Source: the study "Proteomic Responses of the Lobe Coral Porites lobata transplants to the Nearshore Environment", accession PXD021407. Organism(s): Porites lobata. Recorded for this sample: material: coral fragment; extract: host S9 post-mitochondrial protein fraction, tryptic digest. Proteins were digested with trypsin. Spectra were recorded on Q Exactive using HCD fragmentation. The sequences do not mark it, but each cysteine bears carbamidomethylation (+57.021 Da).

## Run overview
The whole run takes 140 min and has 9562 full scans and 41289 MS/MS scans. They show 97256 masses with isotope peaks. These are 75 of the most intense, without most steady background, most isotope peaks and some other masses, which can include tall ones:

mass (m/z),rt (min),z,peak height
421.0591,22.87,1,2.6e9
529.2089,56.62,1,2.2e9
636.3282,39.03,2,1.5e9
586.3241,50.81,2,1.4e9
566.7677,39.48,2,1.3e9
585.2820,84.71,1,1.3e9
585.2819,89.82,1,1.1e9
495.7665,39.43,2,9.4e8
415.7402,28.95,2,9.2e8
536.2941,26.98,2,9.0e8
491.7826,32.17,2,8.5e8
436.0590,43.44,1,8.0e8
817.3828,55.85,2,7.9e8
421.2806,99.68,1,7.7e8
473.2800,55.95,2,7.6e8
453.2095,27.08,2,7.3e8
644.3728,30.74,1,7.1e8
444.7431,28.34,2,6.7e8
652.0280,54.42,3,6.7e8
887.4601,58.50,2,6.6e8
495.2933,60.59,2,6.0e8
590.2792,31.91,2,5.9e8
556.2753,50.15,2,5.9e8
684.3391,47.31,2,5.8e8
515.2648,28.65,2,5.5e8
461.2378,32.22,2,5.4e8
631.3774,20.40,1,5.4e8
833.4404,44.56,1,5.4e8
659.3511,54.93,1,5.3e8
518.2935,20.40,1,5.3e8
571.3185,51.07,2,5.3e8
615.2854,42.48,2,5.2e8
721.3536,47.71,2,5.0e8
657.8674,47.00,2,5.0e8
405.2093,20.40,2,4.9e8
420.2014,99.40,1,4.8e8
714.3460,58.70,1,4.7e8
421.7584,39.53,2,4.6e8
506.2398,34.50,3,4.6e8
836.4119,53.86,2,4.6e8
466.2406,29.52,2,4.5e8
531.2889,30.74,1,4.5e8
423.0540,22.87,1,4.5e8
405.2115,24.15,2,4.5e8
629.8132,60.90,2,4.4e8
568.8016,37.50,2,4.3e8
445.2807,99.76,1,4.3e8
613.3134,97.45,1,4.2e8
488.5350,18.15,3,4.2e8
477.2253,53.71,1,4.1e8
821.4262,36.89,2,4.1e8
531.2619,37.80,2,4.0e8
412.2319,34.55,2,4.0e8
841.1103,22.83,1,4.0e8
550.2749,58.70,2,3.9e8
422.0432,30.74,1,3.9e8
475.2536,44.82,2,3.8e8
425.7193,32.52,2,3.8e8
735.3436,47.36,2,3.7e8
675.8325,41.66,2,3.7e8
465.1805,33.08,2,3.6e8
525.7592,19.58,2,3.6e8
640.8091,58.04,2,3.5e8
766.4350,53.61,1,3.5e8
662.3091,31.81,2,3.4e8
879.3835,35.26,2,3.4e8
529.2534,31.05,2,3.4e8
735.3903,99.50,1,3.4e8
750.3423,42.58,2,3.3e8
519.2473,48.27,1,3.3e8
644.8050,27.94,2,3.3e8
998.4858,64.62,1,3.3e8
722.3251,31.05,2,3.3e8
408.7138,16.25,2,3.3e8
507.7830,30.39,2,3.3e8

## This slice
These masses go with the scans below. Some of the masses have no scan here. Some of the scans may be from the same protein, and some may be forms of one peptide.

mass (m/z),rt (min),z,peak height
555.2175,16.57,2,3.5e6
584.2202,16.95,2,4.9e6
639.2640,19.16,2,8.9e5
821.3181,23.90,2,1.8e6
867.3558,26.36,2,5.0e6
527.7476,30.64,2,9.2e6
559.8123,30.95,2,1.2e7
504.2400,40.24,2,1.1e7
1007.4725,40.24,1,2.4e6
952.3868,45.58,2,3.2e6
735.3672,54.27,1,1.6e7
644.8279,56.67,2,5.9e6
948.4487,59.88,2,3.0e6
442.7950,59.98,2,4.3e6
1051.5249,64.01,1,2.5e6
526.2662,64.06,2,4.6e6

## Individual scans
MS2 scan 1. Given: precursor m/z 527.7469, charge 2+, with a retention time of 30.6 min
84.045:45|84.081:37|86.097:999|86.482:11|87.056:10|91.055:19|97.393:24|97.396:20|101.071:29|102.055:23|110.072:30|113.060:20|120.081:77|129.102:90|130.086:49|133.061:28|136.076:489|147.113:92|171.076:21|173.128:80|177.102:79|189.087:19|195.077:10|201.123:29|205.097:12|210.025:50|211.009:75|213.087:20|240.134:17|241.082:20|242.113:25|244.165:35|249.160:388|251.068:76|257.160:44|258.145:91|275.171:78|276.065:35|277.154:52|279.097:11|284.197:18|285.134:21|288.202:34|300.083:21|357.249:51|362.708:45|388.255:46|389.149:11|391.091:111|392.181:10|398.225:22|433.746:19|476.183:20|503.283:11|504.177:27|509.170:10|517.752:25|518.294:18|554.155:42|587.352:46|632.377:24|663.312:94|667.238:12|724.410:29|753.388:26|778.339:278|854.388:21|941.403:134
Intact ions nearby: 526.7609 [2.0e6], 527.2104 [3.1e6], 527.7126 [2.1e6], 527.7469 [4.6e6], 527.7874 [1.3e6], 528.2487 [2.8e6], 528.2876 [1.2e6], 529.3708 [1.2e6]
Fragment assignments:
m/z 84.05: imm Q-NH3
m/z 84.08: imm K-NH3
m/z 86.10: imm L/I
m/z 101.07: imm Q
m/z 129.10: y1-H2O
m/z 130.09: y1-NH3
m/z 136.08: imm Y
m/z 147.11: y1
m/z 249.16: a2
m/z 257.16: y2-H2O
m/z 258.15: y2-NH3
m/z 275.17: y2
m/z 276.07: internal-DC
m/z 277.15: b2
m/z 279.10: internal-YD
m/z 388.26: y3
m/z 389.15: internal-CDI
m/z 391.09: internal-DCD
m/z 392.18: b3
m/z 503.28: y4
m/z 504.18: internal-DCDI
m/z 554.16: internal-YDCD
m/z 663.31: y5
m/z 667.24: b5
m/z 778.34: y6
m/z 941.40: y7
Candidates:
#1 IYDCDIQK (very high)

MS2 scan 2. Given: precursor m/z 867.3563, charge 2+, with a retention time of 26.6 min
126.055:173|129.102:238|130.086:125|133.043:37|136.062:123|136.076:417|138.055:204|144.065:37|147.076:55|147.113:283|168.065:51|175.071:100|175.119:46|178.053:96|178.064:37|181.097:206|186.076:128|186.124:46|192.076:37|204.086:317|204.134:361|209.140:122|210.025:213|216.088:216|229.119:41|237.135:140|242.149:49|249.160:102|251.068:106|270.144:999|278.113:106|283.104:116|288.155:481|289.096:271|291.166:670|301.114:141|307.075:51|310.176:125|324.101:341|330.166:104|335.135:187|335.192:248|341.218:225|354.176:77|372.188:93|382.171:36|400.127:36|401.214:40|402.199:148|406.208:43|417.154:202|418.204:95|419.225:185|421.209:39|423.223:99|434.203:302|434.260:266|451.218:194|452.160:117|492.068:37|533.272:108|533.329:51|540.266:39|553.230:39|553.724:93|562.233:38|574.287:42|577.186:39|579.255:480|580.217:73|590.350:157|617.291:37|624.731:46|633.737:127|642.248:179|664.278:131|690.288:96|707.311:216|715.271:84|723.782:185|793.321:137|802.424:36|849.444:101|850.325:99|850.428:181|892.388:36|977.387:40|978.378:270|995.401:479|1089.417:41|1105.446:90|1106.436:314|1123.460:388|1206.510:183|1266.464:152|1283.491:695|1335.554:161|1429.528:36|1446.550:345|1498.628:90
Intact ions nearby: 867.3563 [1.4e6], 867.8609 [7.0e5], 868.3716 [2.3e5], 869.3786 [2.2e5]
Fragment assignments:
m/z 129.10: y1-H2O
m/z 130.09: y1-NH3
m/z 133.04: imm C(cam)
m/z 136.08: imm Y
m/z 147.08: a2
m/z 147.11: y1
m/z 175.07: b2
m/z 186.12: y2-H2O
m/z 204.13: y2
m/z 270.14: b3-H2O
m/z 288.16: b3
m/z 289.10: internal-CQ
m/z 291.17: y3
m/z 324.10: internal-YC
m/z 401.21: y4-H2O
m/z 402.20: y4-NH3
m/z 417.15: internal-CQQ
m/z 419.23: y4
m/z 423.22: a4
m/z 451.22: b4
m/z 452.16: internal-YCQ
m/z 553.23: y9-H2O 2+
m/z 553.72: y9-NH3 2+
m/z 562.23: y9 2+
m/z 577.19: internal-CQQC
m/z 579.26: y5
m/z 580.22: internal-YCQQ
m/z 633.74: y10-NH3 2+
m/z 642.25: y10 2+
m/z 690.29: y6-NH3
m/z 707.31: y6
m/z 715.27: y11-NH3 2+
m/z 723.78: y11 2+
m/z 977.39: y8-H2O
m/z 978.38: y8-NH3
m/z 995.40: y8
m/z 1105.45: y9-H2O
m/z 1106.44: y9-NH3
m/z 1123.46: y9
m/z 1266.46: y10-NH3
m/z 1283.49: y10
m/z 1429.53: y11-NH3
m/z 1446.55: y11
Candidates:
#1 SSIYCQQCQCQSGK (very high)

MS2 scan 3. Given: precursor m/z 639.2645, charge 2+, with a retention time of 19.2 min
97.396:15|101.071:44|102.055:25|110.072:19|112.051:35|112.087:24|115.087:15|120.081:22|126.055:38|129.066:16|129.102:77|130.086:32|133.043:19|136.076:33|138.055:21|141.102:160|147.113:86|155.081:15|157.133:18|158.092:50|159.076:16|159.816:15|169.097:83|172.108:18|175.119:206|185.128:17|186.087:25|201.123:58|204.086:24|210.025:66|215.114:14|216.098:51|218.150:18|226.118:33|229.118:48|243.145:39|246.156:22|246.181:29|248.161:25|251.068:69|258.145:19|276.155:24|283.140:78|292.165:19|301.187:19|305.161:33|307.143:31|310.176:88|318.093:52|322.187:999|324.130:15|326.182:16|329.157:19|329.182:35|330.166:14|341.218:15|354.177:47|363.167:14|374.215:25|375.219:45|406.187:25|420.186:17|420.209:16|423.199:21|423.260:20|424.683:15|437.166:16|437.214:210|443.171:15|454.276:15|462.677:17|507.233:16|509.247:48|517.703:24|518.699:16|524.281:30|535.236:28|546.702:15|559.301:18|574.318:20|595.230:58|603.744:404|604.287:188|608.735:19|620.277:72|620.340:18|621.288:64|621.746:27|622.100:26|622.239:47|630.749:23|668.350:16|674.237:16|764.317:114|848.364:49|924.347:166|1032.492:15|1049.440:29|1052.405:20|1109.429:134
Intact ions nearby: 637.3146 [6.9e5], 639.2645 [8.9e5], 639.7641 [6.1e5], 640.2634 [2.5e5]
Fragment assignments:
m/z 101.07: imm Q
m/z 112.09: imm R-NH3
m/z 133.04: imm C(cam)
m/z 141.10: a2
m/z 158.09: y1-NH3
m/z 169.10: b2
m/z 175.12: y1
m/z 226.12: b3
m/z 246.16: y2
m/z 283.14: internal-PGQ
m/z 326.18: a4
m/z 354.18: b4
m/z 406.19: y3
m/z 443.17: internal-PGQC
m/z 462.68: y7 2+
m/z 507.23: y4
m/z 517.70: y8-H2O 2+
m/z 546.70: y9-NH3 2+
m/z 595.23: y10-NH3 2+
m/z 603.74: y10 2+
m/z 604.29: y5
m/z 630.75: parent-NH3 2+
m/z 674.24: b6
m/z 764.32: y6
m/z 924.35: y7
m/z 1052.41: y8
m/z 1109.43: y9
Candidates:
#1 APGQCCPTCAR (very high)

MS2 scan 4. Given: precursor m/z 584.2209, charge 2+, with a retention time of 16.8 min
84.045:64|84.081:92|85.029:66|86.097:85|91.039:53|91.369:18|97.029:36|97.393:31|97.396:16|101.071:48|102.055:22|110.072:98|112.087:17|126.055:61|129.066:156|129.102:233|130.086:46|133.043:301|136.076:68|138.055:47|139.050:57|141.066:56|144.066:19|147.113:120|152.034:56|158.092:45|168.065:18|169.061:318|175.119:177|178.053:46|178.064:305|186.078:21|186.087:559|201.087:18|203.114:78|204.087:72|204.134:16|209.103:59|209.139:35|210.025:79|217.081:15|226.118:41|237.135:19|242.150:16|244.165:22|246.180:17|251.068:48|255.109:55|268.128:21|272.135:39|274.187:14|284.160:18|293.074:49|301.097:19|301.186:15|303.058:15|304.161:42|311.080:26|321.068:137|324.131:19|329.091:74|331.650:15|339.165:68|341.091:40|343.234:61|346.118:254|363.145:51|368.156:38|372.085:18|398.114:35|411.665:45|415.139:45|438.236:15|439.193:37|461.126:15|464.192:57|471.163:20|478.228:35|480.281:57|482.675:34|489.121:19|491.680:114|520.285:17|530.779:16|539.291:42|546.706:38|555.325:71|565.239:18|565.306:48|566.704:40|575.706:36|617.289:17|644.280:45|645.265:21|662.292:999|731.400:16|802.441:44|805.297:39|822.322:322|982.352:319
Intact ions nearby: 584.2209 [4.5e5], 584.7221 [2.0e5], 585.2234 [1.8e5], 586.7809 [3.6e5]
Fragment assignments:
m/z 84.05: imm E-H2O
m/z 101.07: imm Q
m/z 102.06: imm E
m/z 112.09: imm R-NH3
m/z 133.04: imm C(cam)
m/z 158.09: a2
m/z 169.06: b2-NH3
m/z 175.12: y1
m/z 186.09: b2
m/z 293.07: internal-CC-CO
m/z 304.16: y2
m/z 321.07: internal-CC
m/z 329.09: b3-NH3
m/z 331.65: y5 2+
m/z 346.12: b3
m/z 411.67: y6 2+
m/z 464.19: y3
m/z 482.68: y7-H2O 2+
m/z 489.12: b4-NH3
m/z 491.68: y7 2+
m/z 546.71: y8-H2O 2+
m/z 565.24: y4
m/z 575.71: parent-NH3 2+
m/z 644.28: y5-H2O
m/z 645.27: y5-NH3
m/z 662.29: y5
m/z 805.30: y6-NH3
m/z 822.32: y6
m/z 982.35: y7
Candidates:
#1 GQCCPTCER (very high)

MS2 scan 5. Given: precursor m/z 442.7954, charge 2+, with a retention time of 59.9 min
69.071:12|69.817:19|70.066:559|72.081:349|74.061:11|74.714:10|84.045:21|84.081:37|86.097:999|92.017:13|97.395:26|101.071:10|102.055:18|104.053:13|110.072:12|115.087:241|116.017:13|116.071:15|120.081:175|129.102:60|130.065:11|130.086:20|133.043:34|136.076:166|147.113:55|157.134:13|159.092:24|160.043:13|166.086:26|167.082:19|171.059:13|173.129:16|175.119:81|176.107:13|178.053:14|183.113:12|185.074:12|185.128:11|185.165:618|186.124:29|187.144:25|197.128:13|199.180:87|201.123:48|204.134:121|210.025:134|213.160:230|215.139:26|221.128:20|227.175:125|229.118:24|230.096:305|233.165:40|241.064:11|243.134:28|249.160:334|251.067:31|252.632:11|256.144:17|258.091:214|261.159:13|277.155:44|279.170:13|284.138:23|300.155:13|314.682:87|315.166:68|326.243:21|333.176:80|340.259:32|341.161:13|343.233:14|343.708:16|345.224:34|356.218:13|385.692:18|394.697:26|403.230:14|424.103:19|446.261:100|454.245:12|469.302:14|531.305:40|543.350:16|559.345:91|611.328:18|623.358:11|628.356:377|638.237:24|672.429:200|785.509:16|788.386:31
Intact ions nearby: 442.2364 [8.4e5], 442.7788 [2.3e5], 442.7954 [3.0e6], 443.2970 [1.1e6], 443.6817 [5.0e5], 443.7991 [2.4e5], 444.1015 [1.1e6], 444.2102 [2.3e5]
Fragment assignments:
m/z 72.08: imm V
m/z 84.05: imm E-H2O
m/z 84.08: imm K-NH3
m/z 86.10: imm L/I
m/z 102.06: imm E
m/z 129.10: y1-H2O
m/z 130.09: y1-NH3
m/z 147.11: y1
m/z 185.17: a2
m/z 186.12: y2-H2O
m/z 199.18: internal-IL-CO
m/z 204.13: y2
m/z 213.16: b2
m/z 215.14: internal-LE-CO
m/z 227.18: internal-IL
m/z 243.13: internal-LE
m/z 300.16: internal-LEG
m/z 315.17: y3-H2O
m/z 326.24: b3
m/z 333.18: y3
m/z 340.26: internal-ILL
m/z 356.22: internal-LLE
m/z 446.26: y4
m/z 469.30: internal-LLLE
m/z 559.35: y5
m/z 672.43: y6
m/z 785.51: y7
Candidates:
#1 VILLLEGK (very high)

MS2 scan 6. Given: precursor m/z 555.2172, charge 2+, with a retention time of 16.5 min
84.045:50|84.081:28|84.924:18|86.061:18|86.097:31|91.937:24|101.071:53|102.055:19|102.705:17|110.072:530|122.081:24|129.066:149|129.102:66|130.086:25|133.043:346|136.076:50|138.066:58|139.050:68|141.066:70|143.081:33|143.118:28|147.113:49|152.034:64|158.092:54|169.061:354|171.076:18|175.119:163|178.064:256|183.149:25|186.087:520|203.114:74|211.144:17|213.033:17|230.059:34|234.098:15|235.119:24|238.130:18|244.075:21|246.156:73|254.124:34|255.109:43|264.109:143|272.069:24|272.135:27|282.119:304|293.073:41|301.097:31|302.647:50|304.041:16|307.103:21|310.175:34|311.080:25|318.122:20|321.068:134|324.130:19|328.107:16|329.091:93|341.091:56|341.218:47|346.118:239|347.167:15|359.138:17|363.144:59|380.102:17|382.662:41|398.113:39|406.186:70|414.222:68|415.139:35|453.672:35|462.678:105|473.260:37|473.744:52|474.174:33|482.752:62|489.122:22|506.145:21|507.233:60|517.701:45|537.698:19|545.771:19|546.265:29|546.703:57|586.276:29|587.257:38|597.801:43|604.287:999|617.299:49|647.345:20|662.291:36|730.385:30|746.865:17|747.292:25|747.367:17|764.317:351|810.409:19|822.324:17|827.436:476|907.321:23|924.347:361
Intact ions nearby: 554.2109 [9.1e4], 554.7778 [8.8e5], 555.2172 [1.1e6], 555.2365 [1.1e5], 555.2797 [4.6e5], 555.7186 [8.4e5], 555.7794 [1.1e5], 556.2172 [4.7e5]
Compared with scan 3, this peptide measures about 168.09 Da lighter. Recurring here: scan 3's y1, y2, y3, y4, y5, y6, y7 and y7 2+. Shifted by that mass: scan 3's b4 to 186.09 (b2 here), b6 to 506.15 (b4 here).
Fragment assignments:
m/z 84.05: imm Q-NH3
m/z 101.07: imm Q
m/z 133.04: imm C(cam)
m/z 158.09: a2
m/z 169.06: b2-NH3
m/z 175.12: y1
m/z 186.09: b2
m/z 246.16: y2
m/z 293.07: internal-CC-CO
m/z 302.65: y5 2+
m/z 318.12: a3
m/z 321.07: internal-CC
m/z 328.11: b3-H2O
m/z 329.09: b3-NH3
m/z 346.12: b3
m/z 359.14: internal-CPT
m/z 382.66: y6 2+
m/z 406.19: y3
m/z 453.67: y7-H2O 2+
m/z 462.68: y7 2+
m/z 489.12: b4-NH3
m/z 506.15: b4
m/z 507.23: y4
m/z 517.70: y8-H2O 2+
m/z 546.70: parent-NH3 2+
m/z 586.28: y5-H2O
m/z 587.26: y5-NH3
m/z 604.29: y5
m/z 747.29: y6-NH3
m/z 764.32: y6
m/z 907.32: y7-NH3
m/z 924.35: y7
Candidates:
#1 GQCCPTCAR (very high)

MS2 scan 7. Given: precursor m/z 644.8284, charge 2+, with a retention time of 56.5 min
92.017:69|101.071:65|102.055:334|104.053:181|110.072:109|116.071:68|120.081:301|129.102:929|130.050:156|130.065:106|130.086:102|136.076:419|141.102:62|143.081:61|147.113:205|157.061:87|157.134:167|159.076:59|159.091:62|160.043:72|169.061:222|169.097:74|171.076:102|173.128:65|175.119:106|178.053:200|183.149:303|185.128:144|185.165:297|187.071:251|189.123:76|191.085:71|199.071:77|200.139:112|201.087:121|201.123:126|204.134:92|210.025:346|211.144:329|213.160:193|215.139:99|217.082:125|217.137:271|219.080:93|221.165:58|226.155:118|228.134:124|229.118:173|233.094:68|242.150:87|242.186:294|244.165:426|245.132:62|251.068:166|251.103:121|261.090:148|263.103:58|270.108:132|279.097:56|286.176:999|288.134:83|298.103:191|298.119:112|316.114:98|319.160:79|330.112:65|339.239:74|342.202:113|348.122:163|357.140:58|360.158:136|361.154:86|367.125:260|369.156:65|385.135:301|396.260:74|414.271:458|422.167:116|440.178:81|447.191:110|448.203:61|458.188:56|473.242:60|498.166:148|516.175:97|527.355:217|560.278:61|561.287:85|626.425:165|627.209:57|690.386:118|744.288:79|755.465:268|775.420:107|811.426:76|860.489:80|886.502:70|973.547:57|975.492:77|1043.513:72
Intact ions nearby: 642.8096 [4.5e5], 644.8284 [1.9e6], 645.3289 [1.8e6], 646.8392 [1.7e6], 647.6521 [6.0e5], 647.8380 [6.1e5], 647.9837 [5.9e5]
Fragment assignments:
m/z 102.06: a1
m/z 104.05: imm M
m/z 159.08: a2
m/z 169.06: b2-H2O
m/z 187.07: b2
m/z 189.12: y2
m/z 286.18: y3
m/z 298.10: b3-H2O
m/z 316.11: b3
m/z 330.11: internal-ESM-H2O
m/z 339.24: internal-LKP
m/z 342.20: internal-EVL
m/z 348.12: internal-ESM
m/z 360.16: internal-MEV
m/z 385.14: b4-H2O
m/z 396.26: y4-H2O
m/z 414.27: y4
m/z 447.19: internal-SMEV
m/z 473.24: internal-MEVL
m/z 516.18: b5-H2O
m/z 527.36: y5
m/z 626.43: y6
m/z 744.29: b7-H2O
m/z 755.47: y7
m/z 886.50: y8
m/z 973.55: y9
Candidates:
#1 EGESMEVLKPLG (very high)

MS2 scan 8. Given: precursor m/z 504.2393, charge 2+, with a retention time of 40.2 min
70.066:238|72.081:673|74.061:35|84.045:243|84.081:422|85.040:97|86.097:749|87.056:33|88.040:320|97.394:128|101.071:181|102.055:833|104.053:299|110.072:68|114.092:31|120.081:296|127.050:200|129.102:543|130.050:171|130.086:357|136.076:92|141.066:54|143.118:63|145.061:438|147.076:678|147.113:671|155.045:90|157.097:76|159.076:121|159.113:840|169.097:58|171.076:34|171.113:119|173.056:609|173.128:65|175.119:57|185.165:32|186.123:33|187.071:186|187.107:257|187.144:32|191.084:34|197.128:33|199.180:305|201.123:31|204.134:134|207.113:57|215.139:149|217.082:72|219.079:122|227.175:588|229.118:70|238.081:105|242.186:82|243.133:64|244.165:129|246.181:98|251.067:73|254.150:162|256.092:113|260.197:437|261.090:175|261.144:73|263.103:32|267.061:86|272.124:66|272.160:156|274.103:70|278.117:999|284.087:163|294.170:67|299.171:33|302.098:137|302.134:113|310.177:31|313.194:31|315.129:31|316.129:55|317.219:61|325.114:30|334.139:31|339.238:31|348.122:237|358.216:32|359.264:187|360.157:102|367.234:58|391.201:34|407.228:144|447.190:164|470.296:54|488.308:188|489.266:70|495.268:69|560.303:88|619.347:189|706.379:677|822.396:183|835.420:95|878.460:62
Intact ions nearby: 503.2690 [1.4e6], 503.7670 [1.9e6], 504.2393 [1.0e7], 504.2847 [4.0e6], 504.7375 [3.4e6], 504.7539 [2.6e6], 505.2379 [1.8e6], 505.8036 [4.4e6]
Fragment assignments:
m/z 72.08: imm V
m/z 84.05: imm E-H2O
m/z 84.08: imm K-NH3
m/z 86.10: imm L/I
m/z 88.04: a1
m/z 102.06: imm E
m/z 104.05: imm M
m/z 129.10: y1-H2O
m/z 130.09: y1-NH3
m/z 145.06: a2
m/z 147.11: y1
m/z 155.05: b2-H2O
m/z 173.06: b2
m/z 242.19: y2-H2O
m/z 260.20: y2
m/z 274.10: a3
m/z 284.09: b3-H2O
m/z 302.10: b3
m/z 310.18: y5 2+
m/z 348.12: internal-ESM
m/z 359.26: y3
m/z 360.16: internal-MEV
m/z 447.19: internal-SMEV
m/z 470.30: y4-H2O
m/z 488.31: y4
m/z 619.35: y5
m/z 706.38: y6
m/z 835.42: y7
Candidates:
#1 DGESMEVLK (very high)

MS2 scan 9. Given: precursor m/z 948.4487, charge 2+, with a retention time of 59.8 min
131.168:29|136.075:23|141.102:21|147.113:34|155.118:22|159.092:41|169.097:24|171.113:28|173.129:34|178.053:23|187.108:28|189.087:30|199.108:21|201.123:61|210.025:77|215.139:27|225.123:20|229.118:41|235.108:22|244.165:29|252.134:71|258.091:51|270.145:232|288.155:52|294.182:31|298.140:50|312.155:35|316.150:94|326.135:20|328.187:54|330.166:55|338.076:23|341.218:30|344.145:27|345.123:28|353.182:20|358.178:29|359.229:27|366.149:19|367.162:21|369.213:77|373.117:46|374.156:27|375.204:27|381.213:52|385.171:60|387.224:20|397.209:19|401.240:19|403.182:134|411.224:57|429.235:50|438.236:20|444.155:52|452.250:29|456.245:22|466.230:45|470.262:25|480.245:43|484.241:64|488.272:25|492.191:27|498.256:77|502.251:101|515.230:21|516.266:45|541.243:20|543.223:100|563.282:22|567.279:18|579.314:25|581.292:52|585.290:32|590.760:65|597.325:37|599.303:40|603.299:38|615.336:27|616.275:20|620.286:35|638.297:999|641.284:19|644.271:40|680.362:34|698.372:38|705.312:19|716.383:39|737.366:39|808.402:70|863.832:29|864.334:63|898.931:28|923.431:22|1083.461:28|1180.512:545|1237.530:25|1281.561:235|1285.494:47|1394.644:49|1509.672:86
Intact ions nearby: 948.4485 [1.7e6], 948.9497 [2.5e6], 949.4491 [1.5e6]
Fragment assignments:
m/z 147.11: y1
m/z 169.10: b2-H2O
m/z 171.11: internal-AV
m/z 173.13: internal-TV-CO
m/z 187.11: b2
m/z 189.09: internal-ST
m/z 199.11: internal-TP
m/z 201.12: internal-TV
m/z 215.14: internal-IT
m/z 229.12: internal-DI
m/z 235.11: internal-SF
m/z 258.09: internal-PC
m/z 270.15: b3-H2O
m/z 288.16: b3
m/z 294.18: y2
m/z 298.14: internal-TVD-H2O
m/z 312.16: internal-DIT-H2O
m/z 316.15: internal-TVD
m/z 328.19: internal-VDI
m/z 330.17: internal-DIT
m/z 345.12: internal-PCS
m/z 359.23: a4
m/z 369.21: b4-H2O
m/z 373.12: internal-PCD
m/z 381.21: y3
m/z 387.22: b4
m/z 403.18: internal-STVD
m/z 429.24: internal-TVDI
m/z 444.16: internal-PCDA
m/z 484.24: b5-H2O
m/z 492.19: internal-PCSF
m/z 502.25: b5
m/z 541.24: y4
m/z 543.22: internal-PCDAV
m/z 590.76: y10 2+
m/z 597.33: b6-H2O
m/z 615.34: b6
m/z 620.29: y5-H2O
m/z 638.30: y5
m/z 641.28: y11 2+
m/z 698.37: b7-H2O
m/z 716.38: b7
m/z 737.37: y6
m/z 808.40: y7
m/z 923.43: y8
m/z 1083.46: y9
m/z 1180.51: y10
m/z 1281.56: y11
m/z 1394.64: y12
m/z 1509.67: y13
Candidates:
#1 VSTVDITPCDAVPCSFK (very high)

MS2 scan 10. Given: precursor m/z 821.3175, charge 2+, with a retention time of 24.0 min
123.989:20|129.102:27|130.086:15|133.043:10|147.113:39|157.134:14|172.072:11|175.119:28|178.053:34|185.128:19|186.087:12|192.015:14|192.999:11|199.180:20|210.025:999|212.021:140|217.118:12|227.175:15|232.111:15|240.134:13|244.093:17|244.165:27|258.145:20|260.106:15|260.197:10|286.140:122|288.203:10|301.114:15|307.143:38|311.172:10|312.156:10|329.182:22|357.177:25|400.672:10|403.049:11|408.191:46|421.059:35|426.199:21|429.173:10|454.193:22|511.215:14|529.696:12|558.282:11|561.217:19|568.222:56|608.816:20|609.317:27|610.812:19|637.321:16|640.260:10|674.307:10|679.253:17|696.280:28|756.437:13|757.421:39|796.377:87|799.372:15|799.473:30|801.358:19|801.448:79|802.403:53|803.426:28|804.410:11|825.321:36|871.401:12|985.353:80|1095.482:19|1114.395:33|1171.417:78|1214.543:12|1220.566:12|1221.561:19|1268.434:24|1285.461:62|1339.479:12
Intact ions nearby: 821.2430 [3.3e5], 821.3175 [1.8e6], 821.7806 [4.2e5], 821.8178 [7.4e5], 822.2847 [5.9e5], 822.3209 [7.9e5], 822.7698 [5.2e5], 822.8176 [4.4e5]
Fragment assignments:
m/z 129.10: y1-H2O
m/z 130.09: y1-NH3
m/z 133.04: imm C(cam)
m/z 147.11: y1
m/z 258.15: a3
m/z 286.14: b3
m/z 301.11: internal-NGE
m/z 307.14: y2
m/z 329.18: a4
m/z 357.18: b4
m/z 408.19: y3
m/z 454.19: b5-NH3
m/z 511.22: b6-NH3
m/z 568.22: y4
m/z 640.26: b7-NH3
m/z 679.25: y5-NH3
m/z 696.28: y5
m/z 825.32: y6
m/z 985.35: y7
m/z 1114.40: y8
m/z 1171.42: y9
m/z 1268.43: y10-NH3
m/z 1285.46: y10
m/z 1339.48: y11-NH3
Candidates:
#1 GDLANGECEQCTCK (very high)

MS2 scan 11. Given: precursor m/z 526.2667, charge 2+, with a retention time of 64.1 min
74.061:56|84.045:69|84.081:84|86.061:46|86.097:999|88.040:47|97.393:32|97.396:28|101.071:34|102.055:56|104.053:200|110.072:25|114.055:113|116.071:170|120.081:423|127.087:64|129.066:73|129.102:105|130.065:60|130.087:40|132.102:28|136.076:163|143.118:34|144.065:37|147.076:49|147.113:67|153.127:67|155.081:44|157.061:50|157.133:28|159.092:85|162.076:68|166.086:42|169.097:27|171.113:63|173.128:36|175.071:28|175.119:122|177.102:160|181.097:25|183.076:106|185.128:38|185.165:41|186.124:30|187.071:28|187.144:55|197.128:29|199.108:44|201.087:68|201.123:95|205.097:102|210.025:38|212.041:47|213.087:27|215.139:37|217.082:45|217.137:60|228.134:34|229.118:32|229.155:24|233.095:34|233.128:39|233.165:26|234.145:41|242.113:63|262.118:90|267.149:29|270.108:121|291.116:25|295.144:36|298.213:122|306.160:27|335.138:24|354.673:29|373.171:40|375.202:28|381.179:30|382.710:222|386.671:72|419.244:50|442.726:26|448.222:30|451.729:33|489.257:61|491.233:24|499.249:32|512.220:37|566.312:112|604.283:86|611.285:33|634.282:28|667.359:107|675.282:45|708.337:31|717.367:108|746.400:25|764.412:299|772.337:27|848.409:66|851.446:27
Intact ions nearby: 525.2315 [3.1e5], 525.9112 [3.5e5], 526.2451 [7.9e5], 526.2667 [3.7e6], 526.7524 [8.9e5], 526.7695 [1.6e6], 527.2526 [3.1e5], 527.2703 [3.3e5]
Fragment assignments:
m/z 74.06: imm T
m/z 86.06: a1
m/z 86.10: imm L/I
m/z 104.05: imm M
m/z 114.06: b1
m/z 120.08: imm F
m/z 147.08: internal-SS-CO
m/z 157.06: internal-SS-H2O
m/z 171.11: internal-PT-CO
m/z 175.07: internal-SS
m/z 175.12: y1
m/z 181.10: internal-PT-H2O
m/z 183.08: b2-H2O
m/z 199.11: internal-PT
m/z 201.09: b2
m/z 270.11: b3-H2O
m/z 306.16: y2
m/z 373.17: internal-SSPT
m/z 382.71: y6 2+
m/z 419.24: y3
m/z 566.31: y4
m/z 667.36: y5
m/z 746.40: y6-H2O
m/z 764.41: y6
m/z 851.45: y7
Candidates:
#1 [Acetyl]-ASSPTFLMR (very high)

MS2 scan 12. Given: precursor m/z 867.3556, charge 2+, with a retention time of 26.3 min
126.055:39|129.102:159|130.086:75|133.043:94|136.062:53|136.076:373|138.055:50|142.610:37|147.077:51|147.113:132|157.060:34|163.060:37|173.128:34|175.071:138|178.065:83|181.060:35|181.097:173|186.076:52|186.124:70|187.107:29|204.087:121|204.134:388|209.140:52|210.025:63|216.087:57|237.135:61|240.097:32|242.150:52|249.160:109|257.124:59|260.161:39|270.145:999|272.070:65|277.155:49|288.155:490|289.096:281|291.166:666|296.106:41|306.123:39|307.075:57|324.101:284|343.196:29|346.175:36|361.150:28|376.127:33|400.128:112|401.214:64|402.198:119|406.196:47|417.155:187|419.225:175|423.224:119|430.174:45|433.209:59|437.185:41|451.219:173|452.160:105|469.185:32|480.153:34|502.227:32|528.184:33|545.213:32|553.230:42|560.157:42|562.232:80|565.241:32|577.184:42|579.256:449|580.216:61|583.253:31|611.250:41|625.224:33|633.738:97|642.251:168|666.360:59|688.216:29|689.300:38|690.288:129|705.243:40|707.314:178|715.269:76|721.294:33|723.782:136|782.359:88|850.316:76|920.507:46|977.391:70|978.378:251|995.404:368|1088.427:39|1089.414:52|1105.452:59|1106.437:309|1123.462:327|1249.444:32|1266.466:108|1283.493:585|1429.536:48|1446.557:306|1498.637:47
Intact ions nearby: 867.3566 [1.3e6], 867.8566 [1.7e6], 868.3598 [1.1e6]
The same precursor as scan 2 and at about the same time. The peaks in common include scan 2's y6, y8, y9, y9 2+, y10, y10 2+, y11 and y11 2+.
Fragment assignments:
m/z 129.10: y1-H2O
m/z 130.09: y1-NH3
m/z 133.04: imm C(cam)
m/z 136.08: imm Y
m/z 147.08: a2
m/z 147.11: y1
m/z 157.06: b2-H2O
m/z 175.07: b2
m/z 186.12: y2-H2O
m/z 187.11: y2-NH3
m/z 204.13: y2
m/z 249.16: internal-IY-CO
m/z 257.12: internal-QQ
m/z 260.16: a3
m/z 270.15: b3-H2O
m/z 277.16: internal-IY
m/z 288.16: b3
m/z 289.10: internal-CQ
m/z 291.17: y3
m/z 296.11: internal-YC-CO
m/z 324.10: internal-YC
m/z 376.13: internal-CQS
m/z 401.21: y4-H2O
m/z 402.20: y4-NH3
m/z 417.16: internal-CQQ
m/z 419.23: y4
m/z 423.22: a4
m/z 433.21: b4-H2O
m/z 437.19: internal-IYC
m/z 451.22: b4
m/z 452.16: internal-YCQ
m/z 545.21: internal-QQCQ
m/z 553.23: y9-H2O 2+
m/z 562.23: y9 2+
m/z 565.24: internal-IYCQ
m/z 577.18: internal-CQQC
m/z 579.26: y5
m/z 580.22: internal-YCQQ
m/z 583.25: a5
m/z 611.25: b5
m/z 633.74: y10-NH3 2+
m/z 642.25: y10 2+
m/z 689.30: y6-H2O
m/z 690.29: y6-NH3
m/z 707.31: y6
m/z 715.27: y11-NH3 2+
m/z 721.29: b6-H2O
m/z 723.78: y11 2+
m/z 850.32: y7-NH3
m/z 977.39: y8-H2O
m/z 978.38: y8-NH3
m/z 995.40: y8
m/z 1105.45: y9-H2O
m/z 1106.44: y9-NH3
m/z 1123.46: y9
m/z 1266.47: y10-NH3
m/z 1283.49: y10
m/z 1429.54: y11-NH3
m/z 1446.56: y11
Candidates:
#1 SSIYCQQCQCQSGK (very high)

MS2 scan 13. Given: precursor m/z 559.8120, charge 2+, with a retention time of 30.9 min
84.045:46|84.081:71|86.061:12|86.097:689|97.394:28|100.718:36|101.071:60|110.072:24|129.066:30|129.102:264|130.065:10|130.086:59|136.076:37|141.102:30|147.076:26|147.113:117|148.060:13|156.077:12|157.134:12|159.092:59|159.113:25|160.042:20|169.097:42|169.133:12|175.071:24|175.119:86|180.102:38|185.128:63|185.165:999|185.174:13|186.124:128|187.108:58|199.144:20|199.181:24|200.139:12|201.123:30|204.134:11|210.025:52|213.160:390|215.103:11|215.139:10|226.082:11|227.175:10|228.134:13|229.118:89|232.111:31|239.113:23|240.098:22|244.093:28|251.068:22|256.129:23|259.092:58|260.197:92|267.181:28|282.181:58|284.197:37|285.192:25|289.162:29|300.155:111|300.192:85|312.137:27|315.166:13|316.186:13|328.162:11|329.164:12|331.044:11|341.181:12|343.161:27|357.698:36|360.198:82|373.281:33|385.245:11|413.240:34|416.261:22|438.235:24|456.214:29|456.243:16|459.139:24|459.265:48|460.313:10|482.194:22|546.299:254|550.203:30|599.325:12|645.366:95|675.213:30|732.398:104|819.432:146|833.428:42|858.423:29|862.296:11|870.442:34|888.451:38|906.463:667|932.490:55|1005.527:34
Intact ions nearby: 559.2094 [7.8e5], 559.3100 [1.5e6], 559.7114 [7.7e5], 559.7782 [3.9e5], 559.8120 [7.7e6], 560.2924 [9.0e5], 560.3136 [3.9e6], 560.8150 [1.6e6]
Fragment assignments:
m/z 86.10: imm L/I
m/z 147.08: internal-SS-CO
m/z 159.11: internal-VS-CO
m/z 169.10: internal-VS-H2O
m/z 175.07: internal-SS
m/z 175.12: y1
m/z 185.17: a2
m/z 187.11: internal-VS
m/z 213.16: b2
m/z 282.18: b3-H2O
m/z 289.16: y2
m/z 300.19: b3
m/z 357.70: y7-H2O 2+
m/z 360.20: y3
m/z 456.24: b5-H2O
m/z 459.27: y4
m/z 546.30: y5
m/z 645.37: y6
m/z 732.40: y7
m/z 819.43: y8
m/z 888.45: y9-H2O
m/z 906.46: y9
m/z 1005.53: y10
Candidates:
#1 LVSSSVSVANR (very high)

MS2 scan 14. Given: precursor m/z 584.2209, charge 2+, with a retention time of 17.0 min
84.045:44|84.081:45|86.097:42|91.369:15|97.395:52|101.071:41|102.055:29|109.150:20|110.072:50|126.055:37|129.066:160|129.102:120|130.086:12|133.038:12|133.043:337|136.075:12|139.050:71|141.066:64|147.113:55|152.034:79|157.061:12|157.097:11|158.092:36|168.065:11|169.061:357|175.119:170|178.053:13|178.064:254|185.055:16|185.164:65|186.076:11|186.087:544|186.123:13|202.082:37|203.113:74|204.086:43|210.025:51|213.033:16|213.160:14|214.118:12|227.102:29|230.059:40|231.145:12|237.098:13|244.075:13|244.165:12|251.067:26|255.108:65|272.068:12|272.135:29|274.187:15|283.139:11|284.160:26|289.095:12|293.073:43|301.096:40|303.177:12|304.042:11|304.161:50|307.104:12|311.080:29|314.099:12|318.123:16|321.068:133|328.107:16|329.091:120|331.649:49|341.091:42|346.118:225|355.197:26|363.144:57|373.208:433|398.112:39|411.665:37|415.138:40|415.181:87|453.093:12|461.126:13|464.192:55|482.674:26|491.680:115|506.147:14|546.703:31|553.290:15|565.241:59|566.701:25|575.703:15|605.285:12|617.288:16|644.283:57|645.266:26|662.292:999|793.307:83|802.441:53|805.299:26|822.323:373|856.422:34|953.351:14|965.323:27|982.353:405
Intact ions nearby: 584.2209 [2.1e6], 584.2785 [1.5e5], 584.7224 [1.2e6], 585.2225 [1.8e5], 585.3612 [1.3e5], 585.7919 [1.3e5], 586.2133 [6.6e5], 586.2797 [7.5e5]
The same precursor as scan 4 and at about the same time. Recurring here: that scan's y3, y4, y5, y5 2+, y6, y6 2+, y7 and y7 2+.
Fragment assignments:
m/z 84.05: imm E-H2O
m/z 101.07: imm Q
m/z 102.06: imm E
m/z 133.04: imm C(cam)
m/z 158.09: a2
m/z 169.06: b2-NH3
m/z 175.12: y1
m/z 186.09: b2
m/z 289.10: internal-QC
m/z 293.07: internal-CC-CO
m/z 304.16: y2
m/z 318.12: a3
m/z 321.07: internal-CC
m/z 328.11: b3-H2O
m/z 329.09: b3-NH3
m/z 331.65: y5 2+
m/z 346.12: b3
m/z 411.67: y6 2+
m/z 464.19: y3
m/z 482.67: y7-H2O 2+
m/z 491.68: y7 2+
m/z 506.15: b4
m/z 546.70: y8-H2O 2+
m/z 565.24: y4
m/z 575.70: parent-NH3 2+
m/z 644.28: y5-H2O
m/z 645.27: y5-NH3
m/z 662.29: y5
m/z 805.30: y6-NH3
m/z 822.32: y6
m/z 965.32: y7-NH3
m/z 982.35: y7
Candidates:
#1 GQCCPTCER (very high)

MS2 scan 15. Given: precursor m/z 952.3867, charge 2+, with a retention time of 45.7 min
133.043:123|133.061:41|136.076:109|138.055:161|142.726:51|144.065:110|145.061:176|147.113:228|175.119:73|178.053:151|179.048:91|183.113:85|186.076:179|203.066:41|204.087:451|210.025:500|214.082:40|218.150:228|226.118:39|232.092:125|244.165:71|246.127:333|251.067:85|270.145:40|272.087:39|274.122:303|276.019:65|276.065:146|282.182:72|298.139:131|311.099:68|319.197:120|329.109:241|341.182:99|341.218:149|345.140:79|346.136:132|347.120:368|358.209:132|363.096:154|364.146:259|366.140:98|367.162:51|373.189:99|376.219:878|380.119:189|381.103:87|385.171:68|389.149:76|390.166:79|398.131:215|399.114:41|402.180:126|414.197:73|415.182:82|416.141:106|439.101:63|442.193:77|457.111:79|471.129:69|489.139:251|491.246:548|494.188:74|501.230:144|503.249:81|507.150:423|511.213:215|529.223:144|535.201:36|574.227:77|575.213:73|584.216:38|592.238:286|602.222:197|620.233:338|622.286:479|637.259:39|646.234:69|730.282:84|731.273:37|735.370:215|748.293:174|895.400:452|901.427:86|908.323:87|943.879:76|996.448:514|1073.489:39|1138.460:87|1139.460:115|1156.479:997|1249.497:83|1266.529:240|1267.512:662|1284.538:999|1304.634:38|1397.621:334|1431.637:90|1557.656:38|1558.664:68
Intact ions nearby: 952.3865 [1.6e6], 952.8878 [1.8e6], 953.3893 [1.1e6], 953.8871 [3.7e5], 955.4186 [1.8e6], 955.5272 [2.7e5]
Fragment assignments:
m/z 133.04: imm C(cam)
m/z 145.06: b2
m/z 147.11: y1
m/z 203.07: internal-SD
m/z 214.08: b3-H2O
m/z 218.15: y2
m/z 232.09: b3
m/z 246.13: internal-CI-CO
m/z 274.12: internal-CI
m/z 276.07: internal-DC
m/z 319.20: y3
m/z 329.11: b4-H2O
m/z 345.14: internal-DGTA
m/z 347.12: b4
m/z 358.21: y4-H2O
m/z 363.10: internal-SDC
m/z 376.22: y4
m/z 389.15: internal-DCI
m/z 402.18: internal-CIQ
m/z 489.14: b5-H2O
m/z 491.25: y5
m/z 507.15: b5
m/z 535.20: internal-CTCL
m/z 592.24: a6
m/z 602.22: b6-H2O
m/z 620.23: b6
m/z 622.29: y6
m/z 730.28: b7-H2O
m/z 731.27: b7-NH3
m/z 735.37: y7
m/z 748.29: b7
m/z 895.40: y8
m/z 908.32: b8
m/z 943.88: parent-NH3 2+
m/z 996.45: y9
m/z 1138.46: y10-H2O
m/z 1139.46: y10-NH3
m/z 1156.48: y10
m/z 1266.53: y11-H2O
m/z 1267.51: y11-NH3
m/z 1284.54: y11
m/z 1397.62: y12
m/z 1557.66: y13
m/z 1558.66: y13 13C
Candidates:
#1 SGSDCIQCTCLMDGTAK (very high)

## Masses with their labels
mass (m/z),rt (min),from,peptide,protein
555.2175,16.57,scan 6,GQCCPTCAR,VWFC domain-containing protein (A0ABN8NTY3)
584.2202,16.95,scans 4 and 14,GQCCPTCER,VWFC domain-containing protein (A0ABN8NTY3)
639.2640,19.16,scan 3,APGQCCPTCAR,VWFC domain-containing protein (A0ABN8NTY3)
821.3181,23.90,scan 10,GDLANGECEQCTCK,VWFC domain-containing protein (A0ABN8NTY3)
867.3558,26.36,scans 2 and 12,SSIYCQQCQCQSGK,VWFC domain-containing protein (A0ABN8NTY3)
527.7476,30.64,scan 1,IYDCDIQK,VWFC domain-containing protein (A0ABN8NTY3)
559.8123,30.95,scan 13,LVSSSVSVANR,"3'(2'),5'-bisphosphate nucleotidase 1 (A0ABN8PUG2)"
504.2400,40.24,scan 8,DGESMEVLK,VWFC domain-containing protein (A0ABN8NTY3)
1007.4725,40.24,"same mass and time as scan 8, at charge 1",DGESMEVLK,VWFC domain-containing protein (A0ABN8NTY3)
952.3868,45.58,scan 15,SGSDCIQCTCLMDGTAK,VWFC domain-containing protein (A0ABN8NTY3)
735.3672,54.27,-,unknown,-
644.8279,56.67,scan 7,EGESMEVLKPLG,VWFC domain-containing protein (A0ABN8NTY3)
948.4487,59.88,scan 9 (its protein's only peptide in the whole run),VSTVDITPCDAVPCSFK,MD-2-related lipid-recognition domain-containing protein (A0ABN8R6V5) (rests on one peptide)
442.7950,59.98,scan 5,VILLLEGK,"3'(2'),5'-bisphosphate nucleotidase 1 (A0ABN8PUG2)"
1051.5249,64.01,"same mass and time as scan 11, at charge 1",[Acetyl]-ASSPTFLMR,"3'(2'),5'-bisphosphate nucleotidase 1 (A0ABN8PUG2)"
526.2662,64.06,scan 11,[Acetyl]-ASSPTFLMR,"3'(2'),5'-bisphosphate nucleotidase 1 (A0ABN8PUG2)"

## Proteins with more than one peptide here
- Scans 1, 2, 3, 4, 6, 7, 8, 10, 12, 14 and 15: 9 peptides of VWFC domain-containing protein (PLOB_00028332, A0ABN8NTY3). These scans cover residues 177-190, 218-226, 244-255, 294-304, 323-331, 416-429, 435-442 and 478-494 of its 505 residues.
- Scans 5, 11 and 13: 3 peptides of 3'(2'),5'-bisphosphate nucleotidase 1 (PLOB_00047622, A0ABN8PUG2). These scans cover residues 2-21 and 229-236 of its 315 residues.